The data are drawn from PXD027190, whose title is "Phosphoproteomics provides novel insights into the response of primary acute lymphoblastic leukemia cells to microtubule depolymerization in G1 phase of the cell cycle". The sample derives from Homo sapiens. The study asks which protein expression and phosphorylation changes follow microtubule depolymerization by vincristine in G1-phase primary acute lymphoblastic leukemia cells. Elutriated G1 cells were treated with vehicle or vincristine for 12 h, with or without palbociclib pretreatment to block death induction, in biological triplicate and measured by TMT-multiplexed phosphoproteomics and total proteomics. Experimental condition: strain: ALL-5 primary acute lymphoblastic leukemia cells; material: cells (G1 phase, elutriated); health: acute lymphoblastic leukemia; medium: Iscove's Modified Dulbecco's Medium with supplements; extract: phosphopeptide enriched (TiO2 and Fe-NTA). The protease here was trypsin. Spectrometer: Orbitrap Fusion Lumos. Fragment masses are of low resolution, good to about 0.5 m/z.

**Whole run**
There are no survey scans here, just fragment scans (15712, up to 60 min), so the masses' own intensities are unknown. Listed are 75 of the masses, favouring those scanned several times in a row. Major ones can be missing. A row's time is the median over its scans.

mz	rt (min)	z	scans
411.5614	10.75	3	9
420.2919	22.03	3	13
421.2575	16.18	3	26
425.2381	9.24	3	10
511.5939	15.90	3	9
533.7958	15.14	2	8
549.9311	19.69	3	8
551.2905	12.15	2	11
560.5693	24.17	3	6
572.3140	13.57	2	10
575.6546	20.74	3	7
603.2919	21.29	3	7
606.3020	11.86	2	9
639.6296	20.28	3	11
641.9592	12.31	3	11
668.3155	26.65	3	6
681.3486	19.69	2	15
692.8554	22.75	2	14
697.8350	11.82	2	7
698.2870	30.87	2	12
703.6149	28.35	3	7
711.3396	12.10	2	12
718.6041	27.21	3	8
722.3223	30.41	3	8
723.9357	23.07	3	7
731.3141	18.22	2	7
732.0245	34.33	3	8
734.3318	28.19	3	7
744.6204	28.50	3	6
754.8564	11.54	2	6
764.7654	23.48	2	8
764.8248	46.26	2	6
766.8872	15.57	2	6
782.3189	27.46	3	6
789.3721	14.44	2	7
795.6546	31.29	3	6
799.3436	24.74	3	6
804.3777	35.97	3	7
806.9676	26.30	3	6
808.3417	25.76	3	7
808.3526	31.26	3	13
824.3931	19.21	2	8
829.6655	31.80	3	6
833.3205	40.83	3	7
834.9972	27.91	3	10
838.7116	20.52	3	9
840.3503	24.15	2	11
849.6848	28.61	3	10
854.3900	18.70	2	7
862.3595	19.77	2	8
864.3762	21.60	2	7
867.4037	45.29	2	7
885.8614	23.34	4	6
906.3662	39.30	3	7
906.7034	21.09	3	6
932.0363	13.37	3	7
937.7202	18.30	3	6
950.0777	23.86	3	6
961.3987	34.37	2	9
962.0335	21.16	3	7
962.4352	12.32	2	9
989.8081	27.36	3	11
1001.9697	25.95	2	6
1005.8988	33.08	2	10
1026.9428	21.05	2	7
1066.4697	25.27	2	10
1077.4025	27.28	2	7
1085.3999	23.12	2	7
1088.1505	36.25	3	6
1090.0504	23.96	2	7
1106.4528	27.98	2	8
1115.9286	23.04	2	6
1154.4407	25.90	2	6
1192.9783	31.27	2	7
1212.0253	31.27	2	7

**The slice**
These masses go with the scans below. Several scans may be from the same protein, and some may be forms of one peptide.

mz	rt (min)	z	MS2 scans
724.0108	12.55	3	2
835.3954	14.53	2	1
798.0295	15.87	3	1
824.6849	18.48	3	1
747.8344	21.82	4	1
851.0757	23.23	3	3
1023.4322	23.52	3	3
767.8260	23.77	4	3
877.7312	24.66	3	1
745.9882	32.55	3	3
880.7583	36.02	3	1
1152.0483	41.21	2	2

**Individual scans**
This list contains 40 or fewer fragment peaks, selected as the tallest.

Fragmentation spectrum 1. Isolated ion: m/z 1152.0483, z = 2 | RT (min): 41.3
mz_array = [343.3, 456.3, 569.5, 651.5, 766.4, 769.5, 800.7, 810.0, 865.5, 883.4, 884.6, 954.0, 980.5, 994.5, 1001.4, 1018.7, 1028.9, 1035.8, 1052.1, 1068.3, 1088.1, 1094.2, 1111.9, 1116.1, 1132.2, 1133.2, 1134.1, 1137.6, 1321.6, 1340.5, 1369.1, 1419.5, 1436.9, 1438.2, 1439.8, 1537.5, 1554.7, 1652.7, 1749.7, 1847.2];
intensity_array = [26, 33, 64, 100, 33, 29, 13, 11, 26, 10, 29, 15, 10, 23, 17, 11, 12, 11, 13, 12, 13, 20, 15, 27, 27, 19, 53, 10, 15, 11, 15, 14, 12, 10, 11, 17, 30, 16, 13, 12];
What each peak is: 651.5: y(5), 766.4: y(6) +D, 865.5: y(7) +V, 994.5: y(8) +E, 1419.5: y(11) +S(+79.97)EE, 343.3: b(1) +(+229.16)-L, 456.3: b(2) +L, 569.5: b(3) +L, 769.5: b(5) +AE, 884.6: b(6) +D, 1652.7: b(12), 1321.6: y(11)-98, 1749.7: y(15)-98, 1439.8: b(11)-98, 1554.7: b(12)-98
Interpretation: (+229.16)-LLLAEDS(+79.97)EEEVDFLSER [0.99]
Protein: Mediator of DNA damage checkpoint protein 1 (MDC1, Q14676)

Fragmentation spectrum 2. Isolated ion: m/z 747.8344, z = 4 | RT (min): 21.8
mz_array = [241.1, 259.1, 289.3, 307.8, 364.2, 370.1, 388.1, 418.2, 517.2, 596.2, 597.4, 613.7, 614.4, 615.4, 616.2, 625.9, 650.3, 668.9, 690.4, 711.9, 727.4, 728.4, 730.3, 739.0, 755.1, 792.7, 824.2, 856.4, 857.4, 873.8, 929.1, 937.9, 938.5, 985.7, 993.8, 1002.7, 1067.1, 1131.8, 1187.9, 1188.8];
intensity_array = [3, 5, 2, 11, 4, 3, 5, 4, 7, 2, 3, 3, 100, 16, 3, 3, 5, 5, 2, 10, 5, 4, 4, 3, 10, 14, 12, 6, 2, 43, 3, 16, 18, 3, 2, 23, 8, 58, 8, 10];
What each peak is: 418.2: y(3) +ENR, 259.1: y(4)^2+ +V, 614.4: y(5) +P, 307.8: y(5)^2+, 727.4: y(6) +L, 364.2: y(6)^2+, 856.4: y(7) +E, 985.7: y(8) +E, 824.2: b(12)^2+, 873.8: b(13)^2+ +V, 937.9: b(14)^2+ +E, 1002.7: b(15)^2+ +E, 1067.1: b(16)^2+ +E, 1131.8: b(17)^2+ +E, 596.2: y(5)-18, 597.4: y(5)-17, 730.3: b(5)-18, 615.4: y(5) M+1, 857.4: y(7) M+1
Interpretation: (+229.16)-SQTTTERDS(+79.97)DTDVEEEELPVENR [0.30]; (+229.16)-S(+79.97)QTTTERDSDTDVEEEELPVENR [0.25]; (+229.16)-SQTTTERDSDT(+79.97)DVEEEELPVENR [0.15]; (+229.16)-SQTTT(+79.97)ERDSDTDVEEEELPVENR [0.10]
These differ only in where the modification sits.
Protein: Mediator of DNA damage checkpoint protein 1 (MDC1, Q14676), if the peptide is right

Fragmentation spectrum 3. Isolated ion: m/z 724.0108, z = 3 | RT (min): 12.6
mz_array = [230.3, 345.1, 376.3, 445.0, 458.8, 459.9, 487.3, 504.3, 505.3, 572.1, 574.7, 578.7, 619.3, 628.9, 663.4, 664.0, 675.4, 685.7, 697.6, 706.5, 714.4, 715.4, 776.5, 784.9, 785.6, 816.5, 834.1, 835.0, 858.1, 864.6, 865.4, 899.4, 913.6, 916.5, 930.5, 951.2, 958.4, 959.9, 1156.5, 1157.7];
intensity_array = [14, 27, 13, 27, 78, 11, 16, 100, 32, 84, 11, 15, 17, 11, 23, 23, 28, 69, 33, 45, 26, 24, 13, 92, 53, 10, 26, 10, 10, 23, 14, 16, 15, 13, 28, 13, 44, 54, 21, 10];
What each peak is: 376.3: y(1) +K(+229.16), 504.3: y(2) +Q, 619.3: y(3) +D, 913.6: y(14)^2+, 345.1: b(1) +(+229.16)-D, 916.5: b(6), 458.8: b(6)^2+, 572.1: b(8)^2+ +PE, 628.9: b(10)^2+ +GG, 776.5: b(12)^2+ +S(+79.97)Q, 834.1: b(13)^2+ +D, 487.3: y(2)-17, 816.5: y(5)-98, 930.5: y(7)-98, 1156.5: y(9)-98, 578.7: y(9)-98^2+, 864.6: y(14)-98^2+, 899.4: b(6)-17, 663.4: b(11)-98^2+, 784.9: b(13)-98^2+, 505.3: y(2) M+1, 1157.7: y(9)-98 M+1
Interpretation: (+229.16)-DTQRGEPEGGS(+79.97)QDQK(+229.16) [0.99]
Protein: Mediator of DNA damage checkpoint protein 1 (MDC1, Q14676)

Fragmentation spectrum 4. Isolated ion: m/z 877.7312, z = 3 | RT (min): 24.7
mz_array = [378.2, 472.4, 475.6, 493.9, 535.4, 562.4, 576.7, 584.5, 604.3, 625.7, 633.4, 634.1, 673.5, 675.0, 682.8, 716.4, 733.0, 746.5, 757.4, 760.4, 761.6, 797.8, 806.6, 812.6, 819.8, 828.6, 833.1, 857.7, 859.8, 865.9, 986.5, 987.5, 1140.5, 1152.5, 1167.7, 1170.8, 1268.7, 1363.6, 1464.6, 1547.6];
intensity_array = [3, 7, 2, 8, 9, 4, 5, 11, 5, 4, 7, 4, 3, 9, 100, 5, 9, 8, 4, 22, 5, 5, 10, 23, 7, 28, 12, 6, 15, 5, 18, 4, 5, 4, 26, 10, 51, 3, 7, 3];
What each peak is: 562.4: y(5), 760.4: y(7) +PT, 986.5: y(9) +PE, 493.9: y(9)^2+, 584.5: y(10)^2+ +T(+79.97), 1363.6: y(12) +PV, 682.8: y(12)^2+, 746.5: y(13)^2+ +Q, 472.4: b(2) +(+229.16)-LE, 757.4: b(5) +PST, 1140.5: b(8) +S(+79.97)TD, 1268.7: b(9) +Q, 1464.6: b(11) +PV, 733.0: b(11)^2+, 535.4: y(10)-98^2+, 633.4: y(12)-98^2+, 673.5: y(12)-18^2+, 1547.6: b(12)-98, 761.6: y(7) M+1, 987.5: y(9) M+1
Interpretation: (+229.16)-LEPSTS(+79.97)TDQPVT(+79.97)PEPTSQATR [0.65]; (+229.16)-LEPSTST(+79.97)DQPVT(+79.97)PEPTSQATR [0.15]; (+229.16)-LEPS(+79.97)TSTDQPVT(+79.97)PEPTSQATR [0.15]
These differ only in where the modification sits.
Protein: Mediator of DNA damage checkpoint protein 1 (MDC1, Q14676)

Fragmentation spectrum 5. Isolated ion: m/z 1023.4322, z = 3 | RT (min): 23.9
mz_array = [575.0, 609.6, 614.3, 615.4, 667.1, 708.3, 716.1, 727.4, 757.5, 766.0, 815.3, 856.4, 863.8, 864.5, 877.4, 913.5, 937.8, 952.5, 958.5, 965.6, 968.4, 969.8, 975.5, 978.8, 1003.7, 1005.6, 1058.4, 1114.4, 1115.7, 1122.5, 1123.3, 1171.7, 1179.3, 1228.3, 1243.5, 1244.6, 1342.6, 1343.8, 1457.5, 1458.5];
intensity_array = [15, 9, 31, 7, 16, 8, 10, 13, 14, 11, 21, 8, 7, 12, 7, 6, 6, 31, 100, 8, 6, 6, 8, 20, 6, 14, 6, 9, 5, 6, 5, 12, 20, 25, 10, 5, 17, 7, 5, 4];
What each peak is: 614.3: y(5), 727.4: y(6) +L, 856.4: y(7) +E, 1114.4: y(9) +EE, 1243.5: y(10) +E, 1342.6: y(11) +V, 1457.5: y(12) +D, 575.0: b(8)^2+, 716.1: b(10)^2+ +S(+79.97)D, 863.8: b(12)^2+ +T(+79.97)D, 913.5: b(13)^2+ +V, 1171.7: b(17)^2+, 1228.3: b(18)^2+ +L, 968.4: y(8)-17, 609.6: b(9)-98^2+, 667.1: b(10)-98^2+, 757.5: b(11)-98^2+, 815.3: b(12)-98^2+, 864.5: b(13)-98^2+, 1058.4: b(16)-98^2+, 1122.5: b(17)-98^2+, 1179.3: b(18)-98^2+, 615.4: y(5) M+1, 1244.6: y(10) M+1, 1343.8: y(11) M+1, 1458.5: y(12) M+1
Interpretation: (+229.16)-SQTTTERDS(+79.97)DT(+79.97)DVEEEELPVENR [0.75]; (+229.16)-S(+79.97)QTTTERDSDT(+79.97)DVEEEELPVENR [0.05]
These differ only in where the modification sits.
Protein: Mediator of DNA damage checkpoint protein 1 (MDC1, Q14676), if the peptide is right

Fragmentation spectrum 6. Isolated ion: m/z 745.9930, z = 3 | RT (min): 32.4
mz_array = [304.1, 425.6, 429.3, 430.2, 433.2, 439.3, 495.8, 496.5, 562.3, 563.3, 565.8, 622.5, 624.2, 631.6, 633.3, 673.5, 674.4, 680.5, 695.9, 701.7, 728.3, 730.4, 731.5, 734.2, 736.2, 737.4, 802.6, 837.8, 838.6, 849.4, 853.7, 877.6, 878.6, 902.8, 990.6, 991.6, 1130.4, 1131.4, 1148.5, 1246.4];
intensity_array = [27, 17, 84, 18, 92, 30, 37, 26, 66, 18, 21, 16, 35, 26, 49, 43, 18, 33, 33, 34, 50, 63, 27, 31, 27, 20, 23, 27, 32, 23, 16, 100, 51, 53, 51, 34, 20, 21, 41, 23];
What each peak is: 304.1: y(2) +ER, 433.2: y(3) +E, 562.3: y(4) +E, 633.3: y(5) +A, 849.4: y(7) +TD, 1131.4: y(9) +S(+79.97)D, 1246.4: y(10) +D, 624.2: y(10)^2+, 680.5: y(11)^2+ +I, 429.3: b(2) +(+229.16)-AQ, 673.5: b(4) +PF, 730.4: b(5) +G, 877.6: b(6) +F, 439.3: b(6)^2+, 990.6: b(7) +I, 802.6: b(12)^2+, 837.8: b(13)^2+ +A, 902.8: b(14)^2+ +E, 631.6: y(11)-98^2+, 695.9: b(11)-98^2+, 853.7: b(14)-98^2+, 430.2: b(2) M+1, 563.3: y(4) M+1, 674.4: b(4) M+1, 731.5: b(5) M+1, 878.6: b(6) M+1, 991.6: b(7) M+1
Interpretation: (+229.16)-AQPFGFIDS(+79.97)DTDAEEER [0.90]; (+229.16)-AQPFGFIDSDT(+79.97)DAEEER [0.05]
These differ only in where the modification sits.
Protein: Mediator of DNA damage checkpoint protein 1 (MDC1, Q14676)

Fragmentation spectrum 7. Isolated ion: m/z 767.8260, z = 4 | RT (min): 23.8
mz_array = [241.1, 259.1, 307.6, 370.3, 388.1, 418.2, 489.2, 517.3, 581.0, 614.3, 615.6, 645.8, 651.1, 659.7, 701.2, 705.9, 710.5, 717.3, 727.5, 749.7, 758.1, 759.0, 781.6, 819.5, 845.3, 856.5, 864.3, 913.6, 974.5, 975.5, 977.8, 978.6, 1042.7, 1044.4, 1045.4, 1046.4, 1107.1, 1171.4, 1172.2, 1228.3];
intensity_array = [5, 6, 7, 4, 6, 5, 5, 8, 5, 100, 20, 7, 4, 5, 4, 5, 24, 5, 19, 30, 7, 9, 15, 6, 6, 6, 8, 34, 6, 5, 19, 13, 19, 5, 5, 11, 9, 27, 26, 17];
What each peak is: 418.2: y(3) +ENR, 517.3: y(4) +V, 259.1: y(4)^2+, 614.3: y(5) +P, 727.5: y(6) +L, 856.5: y(7) +E, 913.6: b(13)^2+, 977.8: b(14)^2+ +E, 1042.7: b(15)^2+ +E, 1107.1: b(16)^2+ +E, 1171.4: b(17)^2+ +E, 1228.3: b(18)^2+ +L, 710.5: y(6)-17
Interpretation: (+229.16)-SQTTTERDS(+79.97)DT(+79.97)DVEEEELPVENR [0.20]; (+229.16)-S(+79.97)QT(+79.97)TTERDSDTDVEEEELPVENR [0.10]; (+229.16)-S(+79.97)QTTTERDS(+79.97)DTDVEEEELPVENR [0.10]; (+229.16)-SQTTT(+79.97)ERDS(+79.97)DTDVEEEELPVENR [0.10]
These differ only in where the modification sits.
Protein: Mediator of DNA damage checkpoint protein 1 (MDC1, Q14676), if the peptide is right

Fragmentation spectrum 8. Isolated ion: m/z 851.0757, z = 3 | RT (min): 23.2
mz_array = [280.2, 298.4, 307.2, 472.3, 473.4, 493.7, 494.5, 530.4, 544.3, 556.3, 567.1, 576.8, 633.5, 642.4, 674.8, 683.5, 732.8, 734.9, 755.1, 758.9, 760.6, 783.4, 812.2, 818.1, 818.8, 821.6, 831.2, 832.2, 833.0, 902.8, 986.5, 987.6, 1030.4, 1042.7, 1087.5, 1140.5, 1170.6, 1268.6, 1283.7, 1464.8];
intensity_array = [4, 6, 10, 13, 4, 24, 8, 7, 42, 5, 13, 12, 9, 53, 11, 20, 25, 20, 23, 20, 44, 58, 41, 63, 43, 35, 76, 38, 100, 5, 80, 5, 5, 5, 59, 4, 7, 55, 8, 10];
What each peak is: 760.6: y(7), 986.5: y(9) +PE, 493.7: y(9)^2+, 1087.5: y(10) +T, 544.3: y(10)^2+, 1283.7: y(12) +PV, 642.4: y(12)^2+, 472.3: b(2) +(+229.16)-LE, 1140.5: b(8), 1268.6: b(9) +Q, 683.5: b(10)^2+ +P, 1464.8: b(11) +V, 732.8: b(11)^2+, 783.4: b(12)^2+ +T, 633.5: y(12)-18^2+, 755.1: y(14)-18^2+, 1042.7: b(8)-98, 1170.6: b(9)-98, 674.8: b(10)-18^2+ or b(10)-17^2+, 818.8: precursor-98^3+, 473.4: b(2) M+1, 987.6: y(9) M+1
Interpretation: (+229.16)-LEPS(+79.97)TSTDQPVTPEPTSQATR [0.35]; (+229.16)-LEPSTS(+79.97)TDQPVTPEPTSQATR [0.35]; (+229.16)-LEPST(+79.97)STDQPVTPEPTSQATR [0.10]; (+229.16)-LEPSTST(+79.97)DQPVTPEPTSQATR [0.05]
These differ only in where the modification sits.
Protein: Mediator of DNA damage checkpoint protein 1 (MDC1, Q14676)

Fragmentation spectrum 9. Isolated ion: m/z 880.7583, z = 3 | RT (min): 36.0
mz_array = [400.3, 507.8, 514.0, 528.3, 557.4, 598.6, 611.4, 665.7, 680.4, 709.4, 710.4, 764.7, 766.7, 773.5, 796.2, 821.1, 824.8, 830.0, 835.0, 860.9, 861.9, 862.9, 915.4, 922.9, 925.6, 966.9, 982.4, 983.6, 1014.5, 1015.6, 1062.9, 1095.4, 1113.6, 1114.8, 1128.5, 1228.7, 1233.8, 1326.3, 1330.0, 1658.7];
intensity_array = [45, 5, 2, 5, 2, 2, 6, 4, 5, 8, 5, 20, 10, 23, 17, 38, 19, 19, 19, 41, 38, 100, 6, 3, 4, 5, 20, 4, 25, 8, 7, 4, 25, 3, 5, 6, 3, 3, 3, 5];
What each peak is: 400.3: y(3) +PQR, 528.3: y(4) +Q, 709.4: y(5) +T(+79.97), 796.2: y(6) +S, 925.6: y(7) +E, 982.4: y(8) +G, 1095.4: y(9) +L, 598.6: y(10)^2+ +T, 915.4: b(6), 1014.5: b(7) +V, 1113.6: b(8) +V, 1228.7: b(9) +D, 665.7: b(10)^2+ +T, 773.5: b(12)^2+ +DT, 1658.7: b(13) +L, 830.0: b(13)^2+, 922.9: b(15)^2+ +GE, 1233.8: b(20)^2+, 611.4: y(5)-98, 821.1: b(13)-18^2+, 1015.6: b(7) M+1, 1114.8: b(8) M+1
Interpretation: (+229.16)-ENLTDLVVDTDTLGEST(+79.97)QPQR [0.80]; (+229.16)-ENLTDLVVDTDTLGES(+79.97)TQPQR [0.20]
These differ only in where the modification sits.
Protein: Mediator of DNA damage checkpoint protein 1 (MDC1, Q14676)

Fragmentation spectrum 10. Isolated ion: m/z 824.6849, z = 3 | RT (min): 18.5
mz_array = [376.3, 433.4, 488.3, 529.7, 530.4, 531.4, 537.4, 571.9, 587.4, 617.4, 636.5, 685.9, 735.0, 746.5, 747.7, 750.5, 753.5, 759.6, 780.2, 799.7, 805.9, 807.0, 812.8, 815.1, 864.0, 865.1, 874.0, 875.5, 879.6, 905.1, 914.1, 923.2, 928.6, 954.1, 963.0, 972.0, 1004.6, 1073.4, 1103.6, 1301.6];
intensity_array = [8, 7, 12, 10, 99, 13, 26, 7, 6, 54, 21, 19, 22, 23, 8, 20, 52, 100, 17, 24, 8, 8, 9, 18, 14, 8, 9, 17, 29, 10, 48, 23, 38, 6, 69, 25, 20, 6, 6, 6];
What each peak is: 376.3: y(1) +K(+229.16), 433.4: y(2) +G, 530.4: y(3) +P, 617.4: y(4) +S, 746.5: y(5) +E, 875.5: y(6) +E, 1004.6: y(7) +E, 1103.6: y(8) +V, 1073.4: b(7), 537.4: b(7)^2+, 735.0: b(10)^2+ +S(+79.97)EV, 799.7: b(11)^2+ +E, 864.0: b(12)^2+ +E, 928.6: b(13)^2+ +E, 972.0: b(14)^2+ +S, 1301.6: y(10)-98, 488.3: b(7)-98^2+, 571.9: b(8)-98^2+, 636.5: b(9)-98^2+, 685.9: b(10)-98^2+, 750.5: b(11)-98^2+, 815.1: b(12)-98^2+, 879.6: b(13)-98^2+, 923.2: b(14)-98^2+, 963.0: b(14)-18^2+, 531.4: y(3) M+1
Interpretation: (+229.16)-S(+79.97)RSTC(+57.02)GDS(+79.97)EVEEESPGK(+229.16) [0.55]; (+229.16)-SRS(+79.97)TC(+57.02)GDS(+79.97)EVEEESPGK(+229.16) [0.30]; (+229.16)-SRST(+79.97)C(+57.02)GDS(+79.97)EVEEESPGK(+229.16) [0.10]
These differ only in where the modification sits.
Protein: Bromodomain-containing protein 1 (BRD1, O95696)

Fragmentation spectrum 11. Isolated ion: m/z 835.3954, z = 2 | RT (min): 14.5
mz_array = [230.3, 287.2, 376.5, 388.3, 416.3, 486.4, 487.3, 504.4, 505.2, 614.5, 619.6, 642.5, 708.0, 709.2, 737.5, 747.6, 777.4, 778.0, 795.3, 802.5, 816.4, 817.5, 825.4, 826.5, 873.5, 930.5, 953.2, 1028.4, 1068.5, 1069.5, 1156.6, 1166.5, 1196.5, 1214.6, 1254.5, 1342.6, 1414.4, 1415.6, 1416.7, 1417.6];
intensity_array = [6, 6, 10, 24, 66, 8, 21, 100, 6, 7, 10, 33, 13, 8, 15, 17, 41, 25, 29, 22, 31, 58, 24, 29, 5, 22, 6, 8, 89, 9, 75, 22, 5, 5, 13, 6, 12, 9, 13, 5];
Compared with scan 3, this peptide measures about 500.23 Da lighter. The peaks in common include scan 3's y(1), y(2) and y(3). Moved by the same mass: scan 3's b(6) to 416.3 (b(2) here).
What each peak is: 376.5: y(1) +K(+229.16), 504.4: y(2) +Q, 619.6: y(3) +D, 747.6: y(4) +Q, 1028.4: y(7) +GGS(+79.97), 1254.5: y(9) +PE, 287.2: b(1) +(+229.16)-G, 416.3: b(2) +E, 642.5: b(4) +PE, 1166.5: b(9), 487.3: y(2)-17, 816.4: y(5)-98, 873.5: y(6)-98, 930.5: y(7)-98, 1156.6: y(9)-98, 825.4: b(7)-98, 1068.5: b(9)-98, 1196.5: b(10)-98, 388.3: a(2), 614.5: a(4), 486.4: y(2)-18 or y(6)^2+, 826.5: precursor-18^2+, 505.2: y(2) M+1, 1069.5: b(9)-98 M+1
Interpretation: (+229.16)-GEPEGGS(+79.97)QDQK(+229.16) [0.99]
Protein: Mediator of DNA damage checkpoint protein 1 (MDC1, Q14676)

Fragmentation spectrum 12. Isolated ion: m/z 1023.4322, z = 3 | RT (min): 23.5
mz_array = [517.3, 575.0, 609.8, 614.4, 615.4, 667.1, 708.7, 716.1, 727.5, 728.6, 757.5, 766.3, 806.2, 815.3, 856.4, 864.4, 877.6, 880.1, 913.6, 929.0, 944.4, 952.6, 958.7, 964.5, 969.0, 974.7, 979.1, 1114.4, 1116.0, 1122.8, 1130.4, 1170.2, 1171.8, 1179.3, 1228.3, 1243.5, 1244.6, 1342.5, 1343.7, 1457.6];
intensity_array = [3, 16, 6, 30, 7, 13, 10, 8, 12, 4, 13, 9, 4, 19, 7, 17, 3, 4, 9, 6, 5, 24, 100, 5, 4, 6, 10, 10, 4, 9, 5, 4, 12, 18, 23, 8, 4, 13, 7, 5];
What each peak is: 614.4: y(5), 727.5: y(6) +L, 856.4: y(7) +E, 1114.4: y(9) +EE, 1243.5: y(10) +E, 1342.5: y(11) +V, 1457.6: y(12) +D, 575.0: b(8)^2+, 716.1: b(10)^2+ +S(+79.97)D, 806.2: b(11)^2+ +T(+79.97), 913.6: b(13)^2+ +DV, 1171.8: b(17)^2+, 1228.3: b(18)^2+ +L, 667.1: b(10)-98^2+, 757.5: b(11)-98^2+, 815.3: b(12)-98^2+, 929.0: b(14)-98^2+, 969.0: b(14)-18^2+, 1122.8: b(17)-98^2+, 1179.3: b(18)-98^2+, 615.4: y(5) M+1, 728.6: y(6) M+1, 1244.6: y(10) M+1
Interpretation: (+229.16)-SQTTTERDS(+79.97)DT(+79.97)DVEEEELPVENR [0.80]
Protein: Mediator of DNA damage checkpoint protein 1 (MDC1, Q14676), if the peptide is right

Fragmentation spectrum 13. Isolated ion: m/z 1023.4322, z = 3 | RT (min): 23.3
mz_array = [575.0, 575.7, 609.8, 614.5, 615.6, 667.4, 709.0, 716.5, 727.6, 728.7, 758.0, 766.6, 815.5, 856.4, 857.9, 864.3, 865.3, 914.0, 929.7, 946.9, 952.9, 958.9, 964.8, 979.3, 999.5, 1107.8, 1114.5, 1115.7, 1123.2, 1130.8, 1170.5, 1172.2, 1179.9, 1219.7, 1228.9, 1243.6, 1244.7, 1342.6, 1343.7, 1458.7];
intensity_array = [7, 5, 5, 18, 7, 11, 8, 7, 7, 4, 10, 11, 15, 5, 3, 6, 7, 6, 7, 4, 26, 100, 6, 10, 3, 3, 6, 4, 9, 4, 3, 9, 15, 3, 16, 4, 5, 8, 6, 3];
What each peak is: 614.5: y(5), 1243.6: y(10), 1130.8: b(8)-98, 615.6: y(5) M+1
Interpretation: (+229.16)-S(+79.97)QTTTERDS(+79.97)DTDVEEEELPVENR [0.30]; (+229.16)-S(+79.97)QTTTERDSDT(+79.97)DVEEEELPVENR [0.10]; (+229.16)-SQTTTERDS(+79.97)DT(+79.97)DVEEEELPVENR [0.10]; (+229.16)-SQT(+79.97)TTERDS(+79.97)DTDVEEEELPVENR [0.05]
These differ only in where the modification sits.
Protein: Mediator of DNA damage checkpoint protein 1 (MDC1, Q14676), if the peptide is right

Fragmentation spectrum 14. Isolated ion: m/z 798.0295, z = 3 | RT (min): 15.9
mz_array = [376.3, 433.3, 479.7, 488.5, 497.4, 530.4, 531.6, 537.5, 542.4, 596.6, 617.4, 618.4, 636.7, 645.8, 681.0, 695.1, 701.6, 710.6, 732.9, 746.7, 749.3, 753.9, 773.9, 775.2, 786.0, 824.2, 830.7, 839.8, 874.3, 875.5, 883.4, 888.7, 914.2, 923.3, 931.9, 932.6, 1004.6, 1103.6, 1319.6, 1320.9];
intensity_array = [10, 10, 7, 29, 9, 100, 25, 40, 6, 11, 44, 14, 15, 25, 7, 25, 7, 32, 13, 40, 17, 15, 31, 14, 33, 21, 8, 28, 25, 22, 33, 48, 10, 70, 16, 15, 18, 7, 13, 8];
What each peak is: 376.3: y(1) +K(+229.16), 433.3: y(2) +G, 530.4: y(3) +P, 617.4: y(4) +S, 875.5: y(6) +EE, 1004.6: y(7) +E, 1103.6: y(8) +V, 1319.6: y(10) +SE, 746.7: y(12)^2+ +GD, 479.7: b(6)^2+, 537.5: b(7)^2+ +D, 695.1: b(10)^2+ +SEV, 824.2: b(12)^2+ +EE, 888.7: b(13)^2+ +E, 542.4: b(3)-98, 488.5: b(7)-98^2+, 596.6: b(9)-98^2+, 710.6: b(11)-98^2+, 775.2: b(12)-98^2+, 839.8: b(13)-98^2+, 618.4: y(4) M+1
Interpretation: (+229.16)-S(+79.97)RSTC(+57.02)GDSEVEEESPGK(+229.16) [0.55]; (+229.16)-SRS(+79.97)TC(+57.02)GDSEVEEESPGK(+229.16) [0.35]; (+229.16)-SRST(+79.97)C(+57.02)GDSEVEEESPGK(+229.16) [0.05]
These differ only in where the modification sits.
Protein: Bromodomain-containing protein 1 (BRD1, O95696)

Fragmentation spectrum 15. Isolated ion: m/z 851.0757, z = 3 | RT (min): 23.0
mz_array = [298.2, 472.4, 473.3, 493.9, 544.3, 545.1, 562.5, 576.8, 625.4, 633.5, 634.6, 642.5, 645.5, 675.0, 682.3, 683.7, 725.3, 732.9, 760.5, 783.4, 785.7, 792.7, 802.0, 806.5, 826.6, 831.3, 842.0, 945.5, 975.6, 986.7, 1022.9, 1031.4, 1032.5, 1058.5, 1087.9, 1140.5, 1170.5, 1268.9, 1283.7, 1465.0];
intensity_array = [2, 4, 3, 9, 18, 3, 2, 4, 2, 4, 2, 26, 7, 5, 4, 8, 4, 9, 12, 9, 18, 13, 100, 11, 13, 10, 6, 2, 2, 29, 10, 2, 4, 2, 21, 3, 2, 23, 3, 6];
What each peak is: 562.5: y(5), 760.5: y(7) +PT, 986.7: y(9) +PE, 493.9: y(9)^2+, 1087.9: y(10) +T, 1283.7: y(12) +PV, 642.5: y(12)^2+, 472.4: b(2) +(+229.16)-LE, 1268.9: b(9), 683.7: b(10)^2+ +P, 1465.0: b(11) +V, 732.9: b(11)^2+, 645.5: y(6)-18, 633.5: y(12)-18^2+, 826.6: b(6)-98, 544.3: y(10)^2+ or y(5)-18
Interpretation: (+229.16)-LEPSTS(+79.97)TDQPVTPEPTSQATR [0.35]; (+229.16)-LEPS(+79.97)TSTDQPVTPEPTSQATR [0.35]; (+229.16)-LEPST(+79.97)STDQPVTPEPTSQATR [0.10]; (+229.16)-LEPSTST(+79.97)DQPVTPEPTSQATR [0.10]
These differ only in where the modification sits.
Protein: Mediator of DNA damage checkpoint protein 1 (MDC1, Q14676)

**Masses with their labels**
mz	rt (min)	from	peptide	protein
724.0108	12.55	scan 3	(+229.16)-DTQRGEPEGGS(+79.97)QDQK(+229.16)	MDC1
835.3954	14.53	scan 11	(+229.16)-GEPEGGS(+79.97)QDQK(+229.16)	MDC1
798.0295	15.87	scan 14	(+229.16)-S(+79.97)RSTC(+57.02)GDSEVEEESPGK(+229.16) (site uncertain)	BRD1
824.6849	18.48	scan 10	(+229.16)-S(+79.97)RSTC(+57.02)GDS(+79.97)EVEEESPGK(+229.16) (site uncertain)	BRD1
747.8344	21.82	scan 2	(+229.16)-SQTTTERDS(+79.97)DTDVEEEELPVENR (only a guess)	MDC1, if the peptide is right
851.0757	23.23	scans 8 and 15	(+229.16)-LEPS(+79.97)TSTDQPVTPEPTSQATR (site uncertain)	MDC1
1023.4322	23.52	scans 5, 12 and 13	(+229.16)-SQTTTERDS(+79.97)DT(+79.97)DVEEEELPVENR (uncertain)	MDC1, if the peptide is right
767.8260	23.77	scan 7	(+229.16)-SQTTTERDS(+79.97)DT(+79.97)DVEEEELPVENR (only a guess)	MDC1, if the peptide is right
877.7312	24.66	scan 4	(+229.16)-LEPSTS(+79.97)TDQPVT(+79.97)PEPTSQATR (site uncertain)	MDC1
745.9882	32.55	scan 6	(+229.16)-AQPFGFIDS(+79.97)DTDAEEER (site uncertain)	MDC1
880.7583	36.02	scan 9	(+229.16)-ENLTDLVVDTDTLGEST(+79.97)QPQR (site uncertain)	MDC1
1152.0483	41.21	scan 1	(+229.16)-LLLAEDS(+79.97)EEEVDFLSER	MDC1

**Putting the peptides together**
- Scans 1, 3, 4, 6, 8, 9, 11 and 15: 6 peptides of Mediator of DNA damage checkpoint protein 1 (MDC1, Q14676). These scans cover residues 162-178, 321-337, 643-663, 945-959 and 1414-1434 of its 2089 residues. Scans 2, 5, 7, 12 and 13 may belong here too.